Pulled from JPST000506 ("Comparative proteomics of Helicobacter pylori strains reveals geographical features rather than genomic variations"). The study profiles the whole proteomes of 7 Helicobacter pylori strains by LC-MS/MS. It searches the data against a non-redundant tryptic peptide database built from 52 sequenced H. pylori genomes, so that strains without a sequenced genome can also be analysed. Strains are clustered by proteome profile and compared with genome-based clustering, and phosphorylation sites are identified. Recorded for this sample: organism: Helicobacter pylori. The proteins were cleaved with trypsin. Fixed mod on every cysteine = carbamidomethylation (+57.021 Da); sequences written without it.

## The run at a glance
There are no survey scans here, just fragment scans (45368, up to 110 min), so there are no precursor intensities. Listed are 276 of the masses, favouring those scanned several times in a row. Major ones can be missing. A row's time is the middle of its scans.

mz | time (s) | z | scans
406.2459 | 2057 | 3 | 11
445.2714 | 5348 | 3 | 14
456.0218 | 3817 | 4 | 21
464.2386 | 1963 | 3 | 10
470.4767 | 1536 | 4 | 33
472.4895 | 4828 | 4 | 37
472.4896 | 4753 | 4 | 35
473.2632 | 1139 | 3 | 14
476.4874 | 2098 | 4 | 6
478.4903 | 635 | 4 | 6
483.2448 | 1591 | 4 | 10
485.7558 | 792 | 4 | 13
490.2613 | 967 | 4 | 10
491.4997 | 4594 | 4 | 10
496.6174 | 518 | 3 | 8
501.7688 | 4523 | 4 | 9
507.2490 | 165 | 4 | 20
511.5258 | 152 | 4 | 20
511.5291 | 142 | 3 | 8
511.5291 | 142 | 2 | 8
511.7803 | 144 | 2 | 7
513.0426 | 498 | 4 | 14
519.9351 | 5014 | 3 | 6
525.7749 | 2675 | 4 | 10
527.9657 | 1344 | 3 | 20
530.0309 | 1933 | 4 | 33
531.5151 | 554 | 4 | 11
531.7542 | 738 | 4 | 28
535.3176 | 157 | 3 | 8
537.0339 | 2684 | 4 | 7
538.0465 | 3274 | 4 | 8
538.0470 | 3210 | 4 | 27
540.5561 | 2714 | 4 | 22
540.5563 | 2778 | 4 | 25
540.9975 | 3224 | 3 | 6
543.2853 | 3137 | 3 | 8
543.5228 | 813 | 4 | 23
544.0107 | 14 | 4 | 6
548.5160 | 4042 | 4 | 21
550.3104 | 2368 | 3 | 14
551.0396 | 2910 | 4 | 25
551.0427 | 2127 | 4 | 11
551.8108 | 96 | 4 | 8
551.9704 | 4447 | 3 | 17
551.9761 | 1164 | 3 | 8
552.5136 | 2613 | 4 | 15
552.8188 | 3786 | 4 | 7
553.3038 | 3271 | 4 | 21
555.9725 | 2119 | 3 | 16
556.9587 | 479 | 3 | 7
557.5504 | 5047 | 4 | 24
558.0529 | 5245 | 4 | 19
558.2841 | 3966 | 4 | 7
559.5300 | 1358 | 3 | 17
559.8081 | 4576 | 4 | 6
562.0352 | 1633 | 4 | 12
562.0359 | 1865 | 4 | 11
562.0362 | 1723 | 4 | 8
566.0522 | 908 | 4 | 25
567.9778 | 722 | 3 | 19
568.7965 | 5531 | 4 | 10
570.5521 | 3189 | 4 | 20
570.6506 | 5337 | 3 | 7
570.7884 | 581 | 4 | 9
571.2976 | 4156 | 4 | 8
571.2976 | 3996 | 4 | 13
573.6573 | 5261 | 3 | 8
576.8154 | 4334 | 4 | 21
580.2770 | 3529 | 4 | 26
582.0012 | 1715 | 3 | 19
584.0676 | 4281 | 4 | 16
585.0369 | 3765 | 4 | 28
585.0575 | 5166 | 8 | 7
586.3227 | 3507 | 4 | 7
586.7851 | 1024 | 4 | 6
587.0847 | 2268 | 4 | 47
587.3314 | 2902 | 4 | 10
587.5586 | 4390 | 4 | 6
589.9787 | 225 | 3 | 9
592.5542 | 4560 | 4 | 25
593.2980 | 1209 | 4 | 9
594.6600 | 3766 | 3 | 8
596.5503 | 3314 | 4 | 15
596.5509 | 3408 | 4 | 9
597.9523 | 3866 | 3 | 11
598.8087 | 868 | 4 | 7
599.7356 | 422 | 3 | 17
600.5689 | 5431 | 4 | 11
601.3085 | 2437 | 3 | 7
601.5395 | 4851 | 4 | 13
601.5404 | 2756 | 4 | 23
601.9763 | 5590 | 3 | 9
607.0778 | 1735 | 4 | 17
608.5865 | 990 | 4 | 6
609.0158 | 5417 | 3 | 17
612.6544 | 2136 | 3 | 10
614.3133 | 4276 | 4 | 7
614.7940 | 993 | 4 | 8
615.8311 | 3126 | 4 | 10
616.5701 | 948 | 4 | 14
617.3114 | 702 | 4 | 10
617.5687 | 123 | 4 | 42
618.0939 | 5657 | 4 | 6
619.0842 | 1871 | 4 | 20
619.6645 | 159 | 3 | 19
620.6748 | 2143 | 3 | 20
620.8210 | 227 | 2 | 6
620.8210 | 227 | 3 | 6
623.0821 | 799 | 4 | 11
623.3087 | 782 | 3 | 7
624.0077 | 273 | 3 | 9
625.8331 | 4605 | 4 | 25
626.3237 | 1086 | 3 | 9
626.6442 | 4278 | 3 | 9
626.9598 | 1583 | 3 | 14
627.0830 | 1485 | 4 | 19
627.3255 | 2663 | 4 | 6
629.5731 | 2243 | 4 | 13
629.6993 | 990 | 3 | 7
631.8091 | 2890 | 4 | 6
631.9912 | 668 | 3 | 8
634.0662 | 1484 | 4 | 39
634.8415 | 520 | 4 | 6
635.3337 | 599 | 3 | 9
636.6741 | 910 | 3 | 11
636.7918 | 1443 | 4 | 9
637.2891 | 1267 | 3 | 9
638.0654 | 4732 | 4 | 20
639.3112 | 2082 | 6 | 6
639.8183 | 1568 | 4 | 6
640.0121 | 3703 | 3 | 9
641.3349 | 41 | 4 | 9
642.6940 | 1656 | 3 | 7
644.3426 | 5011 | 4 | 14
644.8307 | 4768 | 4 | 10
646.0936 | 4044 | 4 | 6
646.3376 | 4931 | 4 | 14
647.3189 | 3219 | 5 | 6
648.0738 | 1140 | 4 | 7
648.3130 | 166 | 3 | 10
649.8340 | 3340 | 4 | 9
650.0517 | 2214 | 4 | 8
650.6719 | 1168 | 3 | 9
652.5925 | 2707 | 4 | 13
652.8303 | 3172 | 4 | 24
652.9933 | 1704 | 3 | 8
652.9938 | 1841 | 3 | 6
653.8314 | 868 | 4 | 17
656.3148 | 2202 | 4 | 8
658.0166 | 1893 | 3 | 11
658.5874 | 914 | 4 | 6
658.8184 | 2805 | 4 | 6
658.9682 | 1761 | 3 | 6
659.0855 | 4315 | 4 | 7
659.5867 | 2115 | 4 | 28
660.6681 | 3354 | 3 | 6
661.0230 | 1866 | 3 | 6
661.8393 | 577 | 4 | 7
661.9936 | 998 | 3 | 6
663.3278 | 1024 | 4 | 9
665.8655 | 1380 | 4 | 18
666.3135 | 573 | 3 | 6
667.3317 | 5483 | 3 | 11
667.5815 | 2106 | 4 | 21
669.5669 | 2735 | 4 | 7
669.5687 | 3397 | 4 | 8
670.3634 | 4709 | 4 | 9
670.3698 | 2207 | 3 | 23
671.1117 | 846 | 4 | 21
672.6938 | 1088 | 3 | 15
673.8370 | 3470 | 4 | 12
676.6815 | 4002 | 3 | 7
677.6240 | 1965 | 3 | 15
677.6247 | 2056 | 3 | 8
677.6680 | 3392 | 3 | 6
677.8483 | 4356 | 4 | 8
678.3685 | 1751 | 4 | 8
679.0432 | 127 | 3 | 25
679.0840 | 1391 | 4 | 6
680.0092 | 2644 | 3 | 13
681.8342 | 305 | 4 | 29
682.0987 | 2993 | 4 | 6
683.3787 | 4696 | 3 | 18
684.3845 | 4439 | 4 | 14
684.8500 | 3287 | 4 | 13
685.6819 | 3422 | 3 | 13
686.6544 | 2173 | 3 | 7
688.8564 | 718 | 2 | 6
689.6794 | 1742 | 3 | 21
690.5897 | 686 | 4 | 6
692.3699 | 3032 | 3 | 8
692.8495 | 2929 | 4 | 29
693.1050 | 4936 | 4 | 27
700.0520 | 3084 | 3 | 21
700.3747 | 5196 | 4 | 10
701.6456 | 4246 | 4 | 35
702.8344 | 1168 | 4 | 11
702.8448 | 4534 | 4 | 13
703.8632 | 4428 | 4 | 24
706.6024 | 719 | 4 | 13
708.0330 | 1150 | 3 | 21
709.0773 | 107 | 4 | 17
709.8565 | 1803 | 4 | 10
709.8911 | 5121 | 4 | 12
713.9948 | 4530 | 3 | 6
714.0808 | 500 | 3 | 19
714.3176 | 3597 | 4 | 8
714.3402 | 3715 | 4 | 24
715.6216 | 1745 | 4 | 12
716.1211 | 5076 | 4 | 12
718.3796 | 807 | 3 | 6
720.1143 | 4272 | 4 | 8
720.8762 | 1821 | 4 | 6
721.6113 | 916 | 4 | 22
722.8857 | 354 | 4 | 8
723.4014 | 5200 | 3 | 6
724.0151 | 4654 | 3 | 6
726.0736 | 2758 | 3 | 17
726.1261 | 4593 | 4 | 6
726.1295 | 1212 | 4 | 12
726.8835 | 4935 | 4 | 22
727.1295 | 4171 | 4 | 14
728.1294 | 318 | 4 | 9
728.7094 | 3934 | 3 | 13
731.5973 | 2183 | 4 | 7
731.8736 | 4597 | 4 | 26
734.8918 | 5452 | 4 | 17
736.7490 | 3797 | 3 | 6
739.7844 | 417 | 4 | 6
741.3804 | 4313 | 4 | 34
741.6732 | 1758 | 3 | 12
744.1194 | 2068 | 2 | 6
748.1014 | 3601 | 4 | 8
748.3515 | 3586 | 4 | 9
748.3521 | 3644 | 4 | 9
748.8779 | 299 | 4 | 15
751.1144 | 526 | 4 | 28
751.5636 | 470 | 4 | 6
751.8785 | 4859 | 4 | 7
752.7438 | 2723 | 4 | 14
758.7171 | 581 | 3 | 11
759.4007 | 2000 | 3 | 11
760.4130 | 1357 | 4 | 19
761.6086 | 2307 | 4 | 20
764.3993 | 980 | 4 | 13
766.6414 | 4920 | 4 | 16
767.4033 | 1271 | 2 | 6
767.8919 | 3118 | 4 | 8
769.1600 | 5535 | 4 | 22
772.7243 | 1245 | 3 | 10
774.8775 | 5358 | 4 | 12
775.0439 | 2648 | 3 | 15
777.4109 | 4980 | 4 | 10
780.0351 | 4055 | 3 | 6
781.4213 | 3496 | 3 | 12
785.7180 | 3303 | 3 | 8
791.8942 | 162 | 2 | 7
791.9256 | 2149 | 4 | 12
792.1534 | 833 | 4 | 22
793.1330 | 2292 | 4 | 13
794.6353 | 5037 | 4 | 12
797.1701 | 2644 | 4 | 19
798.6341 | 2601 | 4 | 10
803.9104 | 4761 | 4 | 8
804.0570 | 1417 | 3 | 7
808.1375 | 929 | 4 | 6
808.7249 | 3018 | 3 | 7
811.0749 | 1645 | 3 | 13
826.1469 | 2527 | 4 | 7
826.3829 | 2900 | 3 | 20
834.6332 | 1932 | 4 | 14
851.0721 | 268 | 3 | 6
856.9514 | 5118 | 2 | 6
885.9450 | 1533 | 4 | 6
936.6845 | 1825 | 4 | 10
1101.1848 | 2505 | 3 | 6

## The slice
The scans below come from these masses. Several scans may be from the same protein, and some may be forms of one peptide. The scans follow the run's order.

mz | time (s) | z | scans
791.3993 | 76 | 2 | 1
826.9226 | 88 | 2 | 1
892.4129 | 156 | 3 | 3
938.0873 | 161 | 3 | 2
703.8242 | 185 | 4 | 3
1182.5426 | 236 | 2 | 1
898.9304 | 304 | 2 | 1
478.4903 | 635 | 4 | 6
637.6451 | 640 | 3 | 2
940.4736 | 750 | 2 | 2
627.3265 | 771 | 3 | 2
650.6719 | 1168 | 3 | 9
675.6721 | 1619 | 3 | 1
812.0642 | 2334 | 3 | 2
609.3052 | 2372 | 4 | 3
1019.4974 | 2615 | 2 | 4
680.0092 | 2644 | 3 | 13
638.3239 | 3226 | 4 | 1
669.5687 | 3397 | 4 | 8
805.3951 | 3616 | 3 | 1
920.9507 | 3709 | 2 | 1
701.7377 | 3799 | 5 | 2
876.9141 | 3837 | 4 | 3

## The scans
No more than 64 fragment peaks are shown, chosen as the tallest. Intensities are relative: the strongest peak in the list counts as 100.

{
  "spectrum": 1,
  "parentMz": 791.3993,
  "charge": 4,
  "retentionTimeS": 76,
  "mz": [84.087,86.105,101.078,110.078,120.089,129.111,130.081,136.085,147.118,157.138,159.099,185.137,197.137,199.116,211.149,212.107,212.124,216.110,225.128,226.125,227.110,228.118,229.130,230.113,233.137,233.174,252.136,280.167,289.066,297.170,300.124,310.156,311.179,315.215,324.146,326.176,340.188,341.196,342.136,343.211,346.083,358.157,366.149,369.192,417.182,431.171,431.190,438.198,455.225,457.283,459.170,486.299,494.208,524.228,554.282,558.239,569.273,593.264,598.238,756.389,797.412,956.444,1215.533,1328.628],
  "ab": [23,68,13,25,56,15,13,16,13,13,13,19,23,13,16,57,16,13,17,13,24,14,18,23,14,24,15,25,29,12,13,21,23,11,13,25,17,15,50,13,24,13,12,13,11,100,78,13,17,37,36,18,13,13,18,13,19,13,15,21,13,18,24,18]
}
Best candidate: LASQAFSHNMQLQDESVFLFIAGGNPNVK, 60%
What each peak is:
  457.283 y4
  756.389 y8
  956.444 b9
  1215.533 b11
  1328.628 b12
  130.081 y1-NH3
  554.282 y5-NH3

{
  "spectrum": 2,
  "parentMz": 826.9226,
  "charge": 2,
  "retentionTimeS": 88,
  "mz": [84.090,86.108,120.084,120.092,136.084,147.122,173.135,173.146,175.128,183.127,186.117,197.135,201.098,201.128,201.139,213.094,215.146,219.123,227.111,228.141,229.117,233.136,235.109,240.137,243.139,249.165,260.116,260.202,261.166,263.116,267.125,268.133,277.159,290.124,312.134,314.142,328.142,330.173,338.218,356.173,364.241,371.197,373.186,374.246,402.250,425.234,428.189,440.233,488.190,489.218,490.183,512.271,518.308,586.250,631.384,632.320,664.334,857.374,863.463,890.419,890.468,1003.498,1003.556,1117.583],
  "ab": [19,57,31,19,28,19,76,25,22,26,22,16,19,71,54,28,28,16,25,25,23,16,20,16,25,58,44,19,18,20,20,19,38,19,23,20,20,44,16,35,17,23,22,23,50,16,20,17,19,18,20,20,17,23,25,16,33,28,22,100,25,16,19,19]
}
Best candidate: SLELFAETMGSLNLK, 90%
What each peak is:
  260.202 y2
  374.246 y3
  631.384 y6
  863.463 y8
  201.128 b2
  330.173 b3
  425.234 b4-H2O
  173.135 a2
  120.084 imm. F

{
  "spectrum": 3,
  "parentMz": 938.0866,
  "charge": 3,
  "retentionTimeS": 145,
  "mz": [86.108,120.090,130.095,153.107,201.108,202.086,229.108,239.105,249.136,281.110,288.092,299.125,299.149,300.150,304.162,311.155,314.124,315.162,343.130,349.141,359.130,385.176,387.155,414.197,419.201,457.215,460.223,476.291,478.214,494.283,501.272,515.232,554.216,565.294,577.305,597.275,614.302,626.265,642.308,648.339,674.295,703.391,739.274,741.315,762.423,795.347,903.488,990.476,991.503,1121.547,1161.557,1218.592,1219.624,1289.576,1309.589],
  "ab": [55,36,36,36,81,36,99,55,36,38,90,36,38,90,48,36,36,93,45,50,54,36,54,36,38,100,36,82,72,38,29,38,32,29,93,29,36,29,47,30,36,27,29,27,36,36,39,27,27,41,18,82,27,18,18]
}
Best candidate: GDDVAVSNFEFNPMAPMIDNATLSEK, 45%; alternatively GDDVAVSNFEFNPMAPMLDNATLSEK, 45%
I/L variants: identical fragment masses.
What each peak is for the first candidate:
  577.305 y5
  648.339 y6
  762.423 y7
  990.476 y9
  1121.547 y10
  1218.592 y11
  288.092 b3
  387.155 b4
  626.265 b7-H2O
  741.315 b8-NH3
  414.197 int(IDNA)
  457.215 int(PMID)

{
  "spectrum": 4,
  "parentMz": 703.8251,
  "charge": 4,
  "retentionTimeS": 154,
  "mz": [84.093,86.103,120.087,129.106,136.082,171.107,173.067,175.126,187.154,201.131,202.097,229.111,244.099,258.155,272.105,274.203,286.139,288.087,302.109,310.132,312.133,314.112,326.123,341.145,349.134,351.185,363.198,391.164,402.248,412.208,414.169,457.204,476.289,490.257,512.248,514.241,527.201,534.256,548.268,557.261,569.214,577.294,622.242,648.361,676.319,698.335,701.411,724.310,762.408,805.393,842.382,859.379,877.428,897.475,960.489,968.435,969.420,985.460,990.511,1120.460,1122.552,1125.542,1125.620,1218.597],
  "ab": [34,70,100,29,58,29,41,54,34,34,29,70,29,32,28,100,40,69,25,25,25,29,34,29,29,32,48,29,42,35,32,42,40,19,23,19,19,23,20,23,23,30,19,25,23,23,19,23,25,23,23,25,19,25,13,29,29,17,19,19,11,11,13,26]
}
Best candidate: GDDVAVSNFEFNPMAPMIDNATLSEK, 45%; alternatively GDDVAVSNFEFNPMAPMLDNATLSEK, 45%
I/L variants: identical fragment masses.
What each peak is for the first candidate:
  363.198 y3
  476.289 y4
  648.361 y6
  762.408 y7
  877.428 y8
  990.511 y9
  1218.597 y11
  288.087 b3
  557.261 b6
  129.106 y1-H2O
  258.155 y2-H2O

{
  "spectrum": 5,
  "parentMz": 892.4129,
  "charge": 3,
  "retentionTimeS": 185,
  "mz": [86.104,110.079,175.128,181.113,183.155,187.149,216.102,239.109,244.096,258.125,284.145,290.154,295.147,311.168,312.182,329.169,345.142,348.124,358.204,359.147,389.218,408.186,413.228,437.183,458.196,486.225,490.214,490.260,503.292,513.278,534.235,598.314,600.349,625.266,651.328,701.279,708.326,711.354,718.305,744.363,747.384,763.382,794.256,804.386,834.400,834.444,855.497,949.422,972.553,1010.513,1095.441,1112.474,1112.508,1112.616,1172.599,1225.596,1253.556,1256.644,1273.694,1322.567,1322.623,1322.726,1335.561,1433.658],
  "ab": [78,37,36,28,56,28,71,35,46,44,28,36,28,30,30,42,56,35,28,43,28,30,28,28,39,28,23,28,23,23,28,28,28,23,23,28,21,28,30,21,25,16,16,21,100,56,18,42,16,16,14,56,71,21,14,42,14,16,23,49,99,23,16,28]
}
Best candidate: ITNEMFIQM(ox)TQPIYDSLMNVDR, 50%; alternatively ITNEM(ox)FIQMTQPIYDSLMNVDR, 35%
Too few site-determining ions to place the modification firmly.
What each peak is for the first candidate:
  290.154 y2
  389.218 y3
  747.384 y6
  834.400 y7
  949.422 y8
  1112.508 y9
  1322.623 y11
  329.169 b3
  1225.596 b10
  486.225 y4-NH3
  1095.441 y9-NH3
  311.168 b3-H2O
  718.305 b6-H2O
  1335.561 b11-H2O
  1433.658 b12-NH3
  187.149 a2
  345.142 int(TNE)

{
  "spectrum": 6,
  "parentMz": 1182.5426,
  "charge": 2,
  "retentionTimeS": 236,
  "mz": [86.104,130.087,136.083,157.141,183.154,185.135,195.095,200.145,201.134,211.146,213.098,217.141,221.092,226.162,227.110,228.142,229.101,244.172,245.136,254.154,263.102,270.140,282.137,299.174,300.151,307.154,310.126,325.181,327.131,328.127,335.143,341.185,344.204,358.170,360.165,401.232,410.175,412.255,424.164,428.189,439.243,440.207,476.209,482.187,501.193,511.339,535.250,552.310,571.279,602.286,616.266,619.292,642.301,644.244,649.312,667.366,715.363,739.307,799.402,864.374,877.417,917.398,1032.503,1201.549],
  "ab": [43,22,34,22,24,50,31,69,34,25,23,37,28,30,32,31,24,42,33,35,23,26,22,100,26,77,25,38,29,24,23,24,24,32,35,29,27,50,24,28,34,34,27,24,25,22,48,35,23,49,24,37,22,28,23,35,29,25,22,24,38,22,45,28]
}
Best candidate: ALNIVFMGMGEPLNNLDEVCK, 90%
What each peak is:
  307.154 y2
  535.250 y4
  877.417 y7
  1201.549 y10
  185.135 b2
  299.174 b3
  412.255 b4
  511.339 b5
  130.087 y1-NH3
  282.137 b3-NH3
  358.170 int(LDE)

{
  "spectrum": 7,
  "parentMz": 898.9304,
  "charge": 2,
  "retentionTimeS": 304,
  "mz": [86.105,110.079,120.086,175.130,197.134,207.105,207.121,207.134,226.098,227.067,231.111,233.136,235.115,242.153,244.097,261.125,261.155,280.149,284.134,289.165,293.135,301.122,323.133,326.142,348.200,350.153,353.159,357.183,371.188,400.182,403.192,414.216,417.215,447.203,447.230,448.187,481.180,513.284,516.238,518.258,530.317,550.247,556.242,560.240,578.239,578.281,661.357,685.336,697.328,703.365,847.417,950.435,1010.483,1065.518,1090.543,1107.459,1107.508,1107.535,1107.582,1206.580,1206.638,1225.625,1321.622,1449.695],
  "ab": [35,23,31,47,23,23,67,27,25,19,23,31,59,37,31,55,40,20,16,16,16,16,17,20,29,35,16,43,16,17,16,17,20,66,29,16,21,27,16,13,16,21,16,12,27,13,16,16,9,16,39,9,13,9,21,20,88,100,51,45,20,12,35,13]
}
Best candidate: SFLQDVPYWMLQNR, 99%
What each peak is:
  289.165 y2
  417.215 y3
  530.317 y4
  661.357 y5
  847.417 y6
  1010.483 y7
  1107.535 y8
  1206.580 y9
  1321.622 y10
  1449.695 y11
  235.115 b2
  348.200 b3
  950.435 b8
  400.182 y3-NH3
  513.284 y4-NH3
  1090.543 y8-NH3
  207.105 a2
  447.203 int(PYW)
  578.239 int(PYWM)

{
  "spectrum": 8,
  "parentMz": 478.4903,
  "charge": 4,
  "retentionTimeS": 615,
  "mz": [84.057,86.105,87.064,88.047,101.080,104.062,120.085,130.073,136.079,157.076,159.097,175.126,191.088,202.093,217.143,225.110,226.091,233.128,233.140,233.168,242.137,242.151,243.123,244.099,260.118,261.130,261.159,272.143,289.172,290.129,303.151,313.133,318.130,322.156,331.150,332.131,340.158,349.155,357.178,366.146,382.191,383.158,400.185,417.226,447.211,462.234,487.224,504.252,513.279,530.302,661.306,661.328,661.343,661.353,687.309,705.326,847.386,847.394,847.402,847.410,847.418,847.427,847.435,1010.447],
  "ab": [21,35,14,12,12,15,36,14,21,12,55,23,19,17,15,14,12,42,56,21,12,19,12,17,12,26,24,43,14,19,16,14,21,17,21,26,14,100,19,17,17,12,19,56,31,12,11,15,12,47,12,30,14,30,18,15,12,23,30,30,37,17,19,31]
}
Against scan 7, the neutral mass is about 114.09 Da heavier. Recurring here: that scan's y2, y5 and y6.
Best candidate: NSFLQDVPYWMLQNR, 99%
What each peak is:
  175.126 y1
  289.172 y2
  417.226 y3
  530.302 y4
  661.343 y5
  847.427 y6
  1010.447 y7
  661.328 y10++
  349.155 b3
  462.234 b4
  705.326 b6
  272.143 y2-NH3
  400.185 y3-NH3
  513.279 y4-NH3
  331.150 b3-H2O
  332.131 b3-NH3
  687.309 b6-H2O
  357.178 int(LQD)
  447.211 int(PYW)
  504.252 int(FLQD)
  136.079 imm. Y

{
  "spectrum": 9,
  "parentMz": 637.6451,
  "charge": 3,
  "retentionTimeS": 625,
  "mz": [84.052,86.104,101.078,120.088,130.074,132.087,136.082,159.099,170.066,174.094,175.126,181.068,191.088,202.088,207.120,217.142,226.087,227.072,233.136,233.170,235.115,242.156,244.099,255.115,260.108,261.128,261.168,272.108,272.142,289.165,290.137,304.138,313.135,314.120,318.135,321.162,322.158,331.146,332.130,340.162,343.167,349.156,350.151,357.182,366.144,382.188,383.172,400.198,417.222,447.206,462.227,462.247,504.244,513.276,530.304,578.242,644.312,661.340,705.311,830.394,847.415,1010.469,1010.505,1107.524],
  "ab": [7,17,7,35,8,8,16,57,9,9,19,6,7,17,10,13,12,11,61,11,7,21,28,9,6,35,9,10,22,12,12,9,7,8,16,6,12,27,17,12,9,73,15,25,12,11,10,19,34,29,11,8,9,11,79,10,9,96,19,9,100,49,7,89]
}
Same neutral mass as scan 8, in a different charge state and at about the same time. The peaks in common include scan 8's b4, b6, y1, y2, y3, y4, y5 and y6.
Best candidate: NSFLQDVPYWMLQNR, 99%
What each peak is:
  175.126 y1
  289.165 y2
  417.222 y3
  530.304 y4
  661.340 y5
  847.415 y6
  1010.505 y7
  1107.524 y8
  202.088 b2
  349.156 b3
  462.227 b4
  705.311 b6
  272.142 y2-NH3
  400.198 y3-NH3
  513.276 y4-NH3
  644.312 y5-NH3
  830.394 y6-NH3
  331.146 b3-H2O
  332.130 b3-NH3
  174.094 a2
  321.162 a3
  261.128 int(PY)
  322.158 int(YW-CO)
  343.167 int(QDV)
  350.151 int(YW)
  357.182 int(LQD)
  447.206 int(PYW)
  504.244 int(FLQD)
  578.242 int(PYWM)

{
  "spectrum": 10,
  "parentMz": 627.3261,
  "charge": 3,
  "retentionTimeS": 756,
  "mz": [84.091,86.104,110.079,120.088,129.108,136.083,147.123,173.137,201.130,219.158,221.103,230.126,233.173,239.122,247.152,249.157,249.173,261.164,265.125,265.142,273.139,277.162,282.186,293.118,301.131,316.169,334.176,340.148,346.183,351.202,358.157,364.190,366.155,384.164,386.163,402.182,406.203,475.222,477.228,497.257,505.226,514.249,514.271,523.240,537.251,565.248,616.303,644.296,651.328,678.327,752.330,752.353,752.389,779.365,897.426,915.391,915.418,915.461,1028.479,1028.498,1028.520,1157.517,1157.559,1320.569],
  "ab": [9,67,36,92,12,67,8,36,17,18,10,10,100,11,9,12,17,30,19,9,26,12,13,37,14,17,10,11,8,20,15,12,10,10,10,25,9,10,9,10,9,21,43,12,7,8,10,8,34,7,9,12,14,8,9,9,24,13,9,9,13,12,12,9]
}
Best candidate: LFVSLYEIYTHYGFK, 99%
What each peak is:
  351.202 y3
  514.271 y4
  651.328 y5
  752.389 y6
  915.418 y7
  1028.520 y8
  1157.559 y9
  261.164 b2
  277.162 y2-NH3
  334.176 y3-NH3
  497.257 y4-NH3
  897.426 y7-H2O
  752.353 y12-NH3++
  233.173 a2
  358.157 int(HYG)
  364.190 int(SLY)
  384.164 int(YTH-H2O)
  402.182 int(YTH)
  406.203 int(LYE)
  505.226 int(HYGF)
  565.248 int(YTHY)

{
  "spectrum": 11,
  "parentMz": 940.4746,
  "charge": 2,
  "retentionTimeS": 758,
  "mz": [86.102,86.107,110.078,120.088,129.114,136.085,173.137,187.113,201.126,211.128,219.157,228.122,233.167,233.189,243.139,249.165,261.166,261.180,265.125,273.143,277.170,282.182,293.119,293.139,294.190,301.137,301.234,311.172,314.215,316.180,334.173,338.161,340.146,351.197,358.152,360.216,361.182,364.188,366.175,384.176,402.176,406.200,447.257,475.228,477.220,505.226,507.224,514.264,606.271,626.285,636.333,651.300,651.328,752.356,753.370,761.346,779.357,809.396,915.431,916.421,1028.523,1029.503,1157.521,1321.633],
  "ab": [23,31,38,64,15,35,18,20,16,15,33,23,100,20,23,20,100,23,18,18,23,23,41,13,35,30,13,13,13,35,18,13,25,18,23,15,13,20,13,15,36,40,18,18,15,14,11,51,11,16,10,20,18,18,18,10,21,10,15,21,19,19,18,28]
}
The same neutral mass as scan 10, in a different charge state and at about the same time. Recurring here: scan 10's b2, y3, y4, y5, y7 and y8.
Best candidate: LFVSLYEIYTHYGFK, 99%
What each peak is:
  294.190 y2
  351.197 y3
  514.264 y4
  651.328 y5
  752.356 y6
  915.431 y7
  1028.523 y8
  1157.521 y9
  261.166 b2
  360.216 b3
  447.257 b4
  334.173 y3-NH3
  243.139 b2-H2O
  233.167 a2
  358.152 int(HYG)
  364.188 int(SLY)
  402.176 int(YTH)
  406.200 int(LYE)

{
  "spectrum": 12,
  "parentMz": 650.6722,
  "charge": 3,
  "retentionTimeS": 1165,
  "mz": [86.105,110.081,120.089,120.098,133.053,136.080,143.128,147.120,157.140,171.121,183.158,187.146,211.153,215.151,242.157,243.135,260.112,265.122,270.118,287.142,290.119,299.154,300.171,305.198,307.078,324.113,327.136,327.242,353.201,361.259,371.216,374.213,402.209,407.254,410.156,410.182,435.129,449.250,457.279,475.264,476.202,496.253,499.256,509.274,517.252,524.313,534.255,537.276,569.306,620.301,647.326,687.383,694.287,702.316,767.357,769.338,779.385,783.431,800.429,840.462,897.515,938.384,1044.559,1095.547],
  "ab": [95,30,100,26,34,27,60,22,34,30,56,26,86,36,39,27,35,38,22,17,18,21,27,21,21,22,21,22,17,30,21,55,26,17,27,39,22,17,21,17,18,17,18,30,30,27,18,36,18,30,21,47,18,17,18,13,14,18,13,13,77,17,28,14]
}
Best candidate: ALGIEYCVFPLYYTIK, 99%
What each peak is:
  361.259 y3
  524.313 y4
  687.383 y5
  800.429 y6
  897.515 y7
  449.250 y7++
  1044.559 y8
  242.157 b3
  647.326 b6
  783.431 y6-NH3
  157.140 a2

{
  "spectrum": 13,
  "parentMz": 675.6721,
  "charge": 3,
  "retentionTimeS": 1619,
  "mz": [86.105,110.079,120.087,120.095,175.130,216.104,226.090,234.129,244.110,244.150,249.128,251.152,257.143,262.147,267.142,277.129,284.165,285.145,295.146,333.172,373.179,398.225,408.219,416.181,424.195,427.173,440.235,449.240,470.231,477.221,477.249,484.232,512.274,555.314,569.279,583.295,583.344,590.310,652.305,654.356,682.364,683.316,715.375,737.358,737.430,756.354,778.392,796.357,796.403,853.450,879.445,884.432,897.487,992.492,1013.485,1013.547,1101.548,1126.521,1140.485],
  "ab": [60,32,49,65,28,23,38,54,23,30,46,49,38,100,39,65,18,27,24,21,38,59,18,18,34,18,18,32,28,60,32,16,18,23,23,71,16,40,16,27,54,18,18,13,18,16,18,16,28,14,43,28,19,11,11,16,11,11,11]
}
Best candidate: IHFNATNTLEFFLSQDK, 99%
What each peak is:
  262.147 y2
  477.221 y4
  590.310 y5
  737.358 y6
  884.432 y7
  1013.485 y8
  251.152 b2
  398.225 b3
  512.274 b4
  583.295 b5
  373.179 y3-NH3
  879.445 y15-NH3++
  408.219 int(FFL)

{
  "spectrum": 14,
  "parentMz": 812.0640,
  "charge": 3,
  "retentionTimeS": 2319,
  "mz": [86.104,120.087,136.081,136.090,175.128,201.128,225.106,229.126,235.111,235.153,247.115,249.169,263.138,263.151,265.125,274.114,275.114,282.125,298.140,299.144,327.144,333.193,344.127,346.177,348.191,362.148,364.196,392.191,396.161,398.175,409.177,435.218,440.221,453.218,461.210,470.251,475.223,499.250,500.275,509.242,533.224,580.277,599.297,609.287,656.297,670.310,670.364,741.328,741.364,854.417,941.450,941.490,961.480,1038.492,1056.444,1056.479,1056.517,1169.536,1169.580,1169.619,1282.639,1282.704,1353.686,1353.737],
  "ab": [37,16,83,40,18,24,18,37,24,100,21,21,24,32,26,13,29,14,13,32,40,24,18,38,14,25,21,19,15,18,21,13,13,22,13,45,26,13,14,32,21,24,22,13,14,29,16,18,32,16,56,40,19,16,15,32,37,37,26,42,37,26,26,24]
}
Best candidate: YVEYSLYYALIDSLAAEHSAR, 99%
What each peak is:
  175.128 y1
  333.193 y3
  470.251 y4
  599.297 y5
  670.310 y6
  741.364 y7
  854.417 y8
  941.490 y9
  1056.517 y10
  1169.580 y11
  1282.704 y12
  1353.737 y13
  263.138 b2
  392.191 b3
  229.126 y2-NH3
  453.218 y4-NH3
  327.144 y6-NH3++
  1038.492 y10-H2O
  136.081 a1
  235.153 a2
  364.196 a3
  201.128 int(SL)
  235.111 int(YA)
  348.191 int(YAL)
  398.175 int(YYA)
  440.221 int(LYY)

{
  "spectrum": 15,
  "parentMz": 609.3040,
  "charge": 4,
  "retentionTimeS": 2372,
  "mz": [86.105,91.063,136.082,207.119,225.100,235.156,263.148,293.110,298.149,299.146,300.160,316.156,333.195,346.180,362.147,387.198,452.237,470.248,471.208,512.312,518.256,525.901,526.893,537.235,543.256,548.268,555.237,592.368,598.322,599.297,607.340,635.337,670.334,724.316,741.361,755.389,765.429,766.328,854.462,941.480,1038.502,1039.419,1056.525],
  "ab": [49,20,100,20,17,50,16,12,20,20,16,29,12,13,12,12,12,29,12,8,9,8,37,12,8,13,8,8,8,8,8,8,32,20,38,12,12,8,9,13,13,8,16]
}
Same neutral mass as scan 14, at another charge. Recurring here: that scan's y3, y4, y5, y7, y9 and y10.
Best candidate: YVEYSLYYALIDSLAAEHSAR, 99%
What each peak is:
  333.195 y3
  470.248 y4
  599.297 y5
  300.160 y5++
  670.334 y6
  741.361 y7
  854.462 y8
  941.480 y9
  1056.525 y10
  598.322 y16+++
  263.148 b2
  555.237 b4
  755.389 b6
  316.156 y3-NH3
  452.237 y4-H2O
  724.316 y7-NH3
  1038.502 y10-H2O
  537.235 b4-H2O
  136.082 a1
  235.156 a2
  387.198 int(DSLA)

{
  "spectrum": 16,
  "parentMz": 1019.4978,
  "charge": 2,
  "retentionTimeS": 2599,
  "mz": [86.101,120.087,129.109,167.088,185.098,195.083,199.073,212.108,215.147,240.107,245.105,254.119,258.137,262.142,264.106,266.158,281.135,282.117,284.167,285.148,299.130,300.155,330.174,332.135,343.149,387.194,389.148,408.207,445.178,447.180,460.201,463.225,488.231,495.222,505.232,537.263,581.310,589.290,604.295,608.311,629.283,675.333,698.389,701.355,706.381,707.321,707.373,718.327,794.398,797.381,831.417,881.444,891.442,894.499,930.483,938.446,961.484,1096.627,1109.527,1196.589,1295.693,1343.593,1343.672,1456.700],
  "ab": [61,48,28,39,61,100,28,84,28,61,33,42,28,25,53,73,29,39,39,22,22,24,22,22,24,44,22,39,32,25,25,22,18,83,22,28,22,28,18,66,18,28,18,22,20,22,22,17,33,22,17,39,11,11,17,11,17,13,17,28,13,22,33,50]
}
Best candidate: NPSPSVIFSDLSSVLSCTK, 99%
What each peak is:
  408.207 y3
  495.222 y4
  608.311 y5
  707.373 y6
  794.398 y7
  881.444 y8
  1109.527 y10
  1196.589 y11
  1343.672 y12
  1456.700 y13
  212.108 b2
  299.130 b3
  195.083 b2-NH3
  281.135 b3-H2O
  282.117 b3-NH3
  463.225 int(IFSD)

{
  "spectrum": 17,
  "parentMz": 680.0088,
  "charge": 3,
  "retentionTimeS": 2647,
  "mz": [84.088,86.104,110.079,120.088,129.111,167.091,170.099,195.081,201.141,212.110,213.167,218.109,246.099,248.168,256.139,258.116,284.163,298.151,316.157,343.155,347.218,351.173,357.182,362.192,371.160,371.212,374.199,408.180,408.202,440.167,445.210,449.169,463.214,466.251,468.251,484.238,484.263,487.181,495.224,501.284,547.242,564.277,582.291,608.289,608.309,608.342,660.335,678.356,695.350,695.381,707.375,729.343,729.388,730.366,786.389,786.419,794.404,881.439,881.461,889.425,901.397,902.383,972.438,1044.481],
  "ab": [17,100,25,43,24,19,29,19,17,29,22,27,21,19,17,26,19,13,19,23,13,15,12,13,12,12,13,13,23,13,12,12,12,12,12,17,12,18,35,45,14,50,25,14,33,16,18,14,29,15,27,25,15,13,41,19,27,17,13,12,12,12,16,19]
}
Same neutral mass as scan 16, at another charge. Recurring here: that scan's b2, y3, y4, y5, y6, y7 and y8.
Best candidate: NPSPSVIFSDLSSVLSCTK, 99%
What each peak is:
  248.168 y2
  408.202 y3
  495.224 y4
  608.309 y5
  707.375 y6
  794.404 y7
  881.439 y8
  212.110 b2
  582.291 b6
  695.381 b7
  1044.481 b10
  195.081 b2-NH3
  564.277 b6-H2O
  678.356 b7-NH3
  284.163 int(PSV)
  463.214 int(IFSD)
  468.251 int(PSPSV)

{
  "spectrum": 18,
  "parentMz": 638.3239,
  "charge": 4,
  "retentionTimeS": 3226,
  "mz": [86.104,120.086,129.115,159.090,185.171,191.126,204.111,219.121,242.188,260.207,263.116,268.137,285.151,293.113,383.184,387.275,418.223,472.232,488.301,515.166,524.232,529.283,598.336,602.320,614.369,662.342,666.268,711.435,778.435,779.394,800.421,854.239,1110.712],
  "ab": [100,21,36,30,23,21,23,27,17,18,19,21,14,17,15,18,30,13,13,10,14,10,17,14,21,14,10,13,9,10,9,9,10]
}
Best candidate: KHVGIENYTLLDTACGNKEFLK, 60%
What each peak is:
  260.207 y2
  418.223 y7++
  778.435 b7
  242.188 y2-H2O

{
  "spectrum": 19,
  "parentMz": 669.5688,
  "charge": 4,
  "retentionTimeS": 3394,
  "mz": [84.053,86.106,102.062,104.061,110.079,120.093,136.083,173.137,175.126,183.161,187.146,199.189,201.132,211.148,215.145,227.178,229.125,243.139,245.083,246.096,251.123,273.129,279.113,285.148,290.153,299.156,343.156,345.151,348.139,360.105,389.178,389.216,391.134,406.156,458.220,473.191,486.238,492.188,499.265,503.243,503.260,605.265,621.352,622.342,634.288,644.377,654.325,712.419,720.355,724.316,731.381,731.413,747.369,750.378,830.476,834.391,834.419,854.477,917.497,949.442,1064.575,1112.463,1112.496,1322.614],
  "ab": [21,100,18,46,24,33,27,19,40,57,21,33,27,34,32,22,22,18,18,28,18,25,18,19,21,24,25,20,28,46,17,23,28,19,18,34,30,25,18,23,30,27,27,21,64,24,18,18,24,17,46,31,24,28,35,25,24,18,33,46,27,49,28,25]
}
Best candidate: ITNEM(ox)FIQMTQPIYDSLMNVDR, 80%; alternatively ITNEM(ox)FIQMTKPIYDSLMNVDR, 5%
Another sequence also explains some of the peaks.
What each peak is for the first candidate:
  175.126 y1
  290.153 y2
  389.216 y3
  503.260 y4
  634.288 y5
  747.369 y6
  834.419 y7
  949.442 y8
  1112.496 y9
  1322.614 y11
  215.145 b2
  458.220 b4
  605.265 b5
  273.129 y2-NH3
  486.238 y4-NH3
  187.146 a2
  391.134 int(NEM(ox))

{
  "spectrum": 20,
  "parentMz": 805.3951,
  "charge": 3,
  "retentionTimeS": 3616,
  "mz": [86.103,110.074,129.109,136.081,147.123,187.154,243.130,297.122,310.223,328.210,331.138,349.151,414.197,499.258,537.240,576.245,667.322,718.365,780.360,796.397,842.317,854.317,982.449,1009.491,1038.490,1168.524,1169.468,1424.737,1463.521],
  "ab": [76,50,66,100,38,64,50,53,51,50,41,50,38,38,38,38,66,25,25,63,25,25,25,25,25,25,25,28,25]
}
Best candidate: no reliable match

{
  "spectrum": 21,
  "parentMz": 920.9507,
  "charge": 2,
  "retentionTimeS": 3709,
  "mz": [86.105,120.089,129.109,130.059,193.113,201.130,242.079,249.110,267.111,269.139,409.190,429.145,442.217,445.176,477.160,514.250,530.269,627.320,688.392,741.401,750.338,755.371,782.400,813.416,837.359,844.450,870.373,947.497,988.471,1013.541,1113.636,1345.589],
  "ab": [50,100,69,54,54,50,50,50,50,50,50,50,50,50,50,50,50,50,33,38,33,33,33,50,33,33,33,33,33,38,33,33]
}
Best candidate: no peptide assigned

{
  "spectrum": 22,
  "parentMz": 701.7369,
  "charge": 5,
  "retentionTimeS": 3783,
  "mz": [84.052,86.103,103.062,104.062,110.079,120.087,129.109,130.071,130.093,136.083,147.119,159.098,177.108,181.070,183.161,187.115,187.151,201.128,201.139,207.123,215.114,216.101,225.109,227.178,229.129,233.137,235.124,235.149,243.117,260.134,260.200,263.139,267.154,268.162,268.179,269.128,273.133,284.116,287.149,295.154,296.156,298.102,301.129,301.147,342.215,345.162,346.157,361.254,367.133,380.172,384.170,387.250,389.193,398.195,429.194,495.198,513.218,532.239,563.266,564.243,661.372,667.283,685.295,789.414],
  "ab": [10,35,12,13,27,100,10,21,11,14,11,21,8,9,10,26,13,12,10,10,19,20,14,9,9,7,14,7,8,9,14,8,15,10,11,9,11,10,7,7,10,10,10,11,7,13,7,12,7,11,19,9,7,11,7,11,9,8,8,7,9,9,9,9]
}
Best candidate: FFNTAYVYHPYHWTPIGFMDDIQNWTLK, 60%
What each peak is:
  147.119 y1
  260.200 y2
  361.254 y3
  661.372 y5
  789.414 y6
  295.154 b2
  563.266 b5-H2O
  564.243 b5-NH3
  120.087 a1
  267.154 a2

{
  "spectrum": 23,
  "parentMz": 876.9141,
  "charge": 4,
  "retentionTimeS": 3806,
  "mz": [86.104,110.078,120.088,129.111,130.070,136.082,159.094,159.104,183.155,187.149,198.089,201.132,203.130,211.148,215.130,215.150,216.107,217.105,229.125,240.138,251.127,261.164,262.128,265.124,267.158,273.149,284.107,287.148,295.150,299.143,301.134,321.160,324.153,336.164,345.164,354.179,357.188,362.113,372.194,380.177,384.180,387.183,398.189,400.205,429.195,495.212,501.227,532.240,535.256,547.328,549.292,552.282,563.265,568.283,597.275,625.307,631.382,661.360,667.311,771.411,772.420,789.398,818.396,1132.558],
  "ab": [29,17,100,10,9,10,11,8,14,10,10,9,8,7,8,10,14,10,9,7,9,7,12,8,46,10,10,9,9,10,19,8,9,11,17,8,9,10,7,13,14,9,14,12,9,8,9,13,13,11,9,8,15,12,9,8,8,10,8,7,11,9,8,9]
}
Best candidate: FFNTAYVYHPYHWTPIGFMDDIQNWTLK, 60%
What each peak is:
  547.328 y4
  661.360 y5
  789.398 y6
  1132.558 y9
  295.150 b2
  771.411 y6-H2O
  772.420 y6-NH3
  563.265 b5-H2O
  267.158 a2
  159.094 imm. W

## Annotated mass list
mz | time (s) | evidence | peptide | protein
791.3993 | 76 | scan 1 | LASQAFSHNMQLQDESVFLFIAGGNPNVK (uncertain) | pqqE, if the peptide is right
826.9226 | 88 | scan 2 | SLELFAETMGSLNLK | pqqE
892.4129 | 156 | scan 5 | ITNEMFIQM(ox)TQPIYDSLMNVDR (site uncertain) | Tumor necrosis factor alpha-inducing protein (A0A024C515)
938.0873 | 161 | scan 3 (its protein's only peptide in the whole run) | GDDVAVSNFEFNPMAPMIDNATLSEK (I or L uncertain) | Flagellar M-ring protein (A0A2A6XDU5) (rests on one peptide)
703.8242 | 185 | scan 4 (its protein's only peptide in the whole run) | GDDVAVSNFEFNPMAPMIDNATLSEK (I or L uncertain) | Flagellar M-ring protein (A0A2A6XDU5) (rests on one peptide)
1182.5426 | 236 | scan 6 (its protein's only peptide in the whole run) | ALNIVFMGMGEPLNNLDEVCK | rlmN (rests on one peptide)
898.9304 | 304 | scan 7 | SFLQDVPYWMLQNR | Tumor necrosis factor alpha-inducing protein (A0A024C515)
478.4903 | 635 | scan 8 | NSFLQDVPYWMLQNR | Tumor necrosis factor alpha-inducing protein (A0A024C515)
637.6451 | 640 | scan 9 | NSFLQDVPYWMLQNR | Tumor necrosis factor alpha-inducing protein (A0A024C515)
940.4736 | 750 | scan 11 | LFVSLYEIYTHYGFK | zwf
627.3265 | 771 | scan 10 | LFVSLYEIYTHYGFK | zwf
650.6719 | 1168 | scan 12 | ALGIEYCVFPLYYTIK | Glycosyltransferase family 8 protein (A0A7K1P199)
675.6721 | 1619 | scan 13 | IHFNATNTLEFFLSQDK | a variant or close relative of zwf
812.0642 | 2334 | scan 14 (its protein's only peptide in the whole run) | YVEYSLYYALIDSLAAEHSAR | atpG (rests on one peptide)
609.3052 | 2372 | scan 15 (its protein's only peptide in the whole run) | YVEYSLYYALIDSLAAEHSAR | atpG (rests on one peptide)
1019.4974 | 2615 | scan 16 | NPSPSVIFSDLSSVLSCTK | Protein hydE (A0A7K1P1W0)
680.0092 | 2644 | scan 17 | NPSPSVIFSDLSSVLSCTK | Protein hydE (A0A7K1P1W0)
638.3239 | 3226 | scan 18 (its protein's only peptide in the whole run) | KHVGIENYTLLDTACGNKEFLK (uncertain) | Type II modification enzyme (A0A377ITH4), if the peptide is right (rests on one peptide)
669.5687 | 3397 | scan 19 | ITNEM(ox)FIQMTQPIYDSLMNVDR (uncertain) | Tumor necrosis factor alpha-inducing protein (A0A024C515), if the peptide is right
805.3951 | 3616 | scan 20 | not assigned | -
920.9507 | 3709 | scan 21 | not assigned | -
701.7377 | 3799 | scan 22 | FFNTAYVYHPYHWTPIGFMDDIQNWTLK (uncertain) | pqqE, if the peptide is right
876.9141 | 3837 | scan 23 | FFNTAYVYHPYHWTPIGFMDDIQNWTLK (uncertain) | pqqE, if the peptide is right

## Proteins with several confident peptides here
- Scans 5, 7, 8 and 9: 3 peptides of Tumor necrosis factor alpha-inducing protein (BIZ48_02855, A0A024C515). These scans cover residues 34-48 and 105-126 of its 192 residues. Scan 19 may belong here too.
- Scans 10, 11 and 13: 2 peptides of Glucose-6-phosphate 1-dehydrogenase (zwf, P56110) or of its close relatives.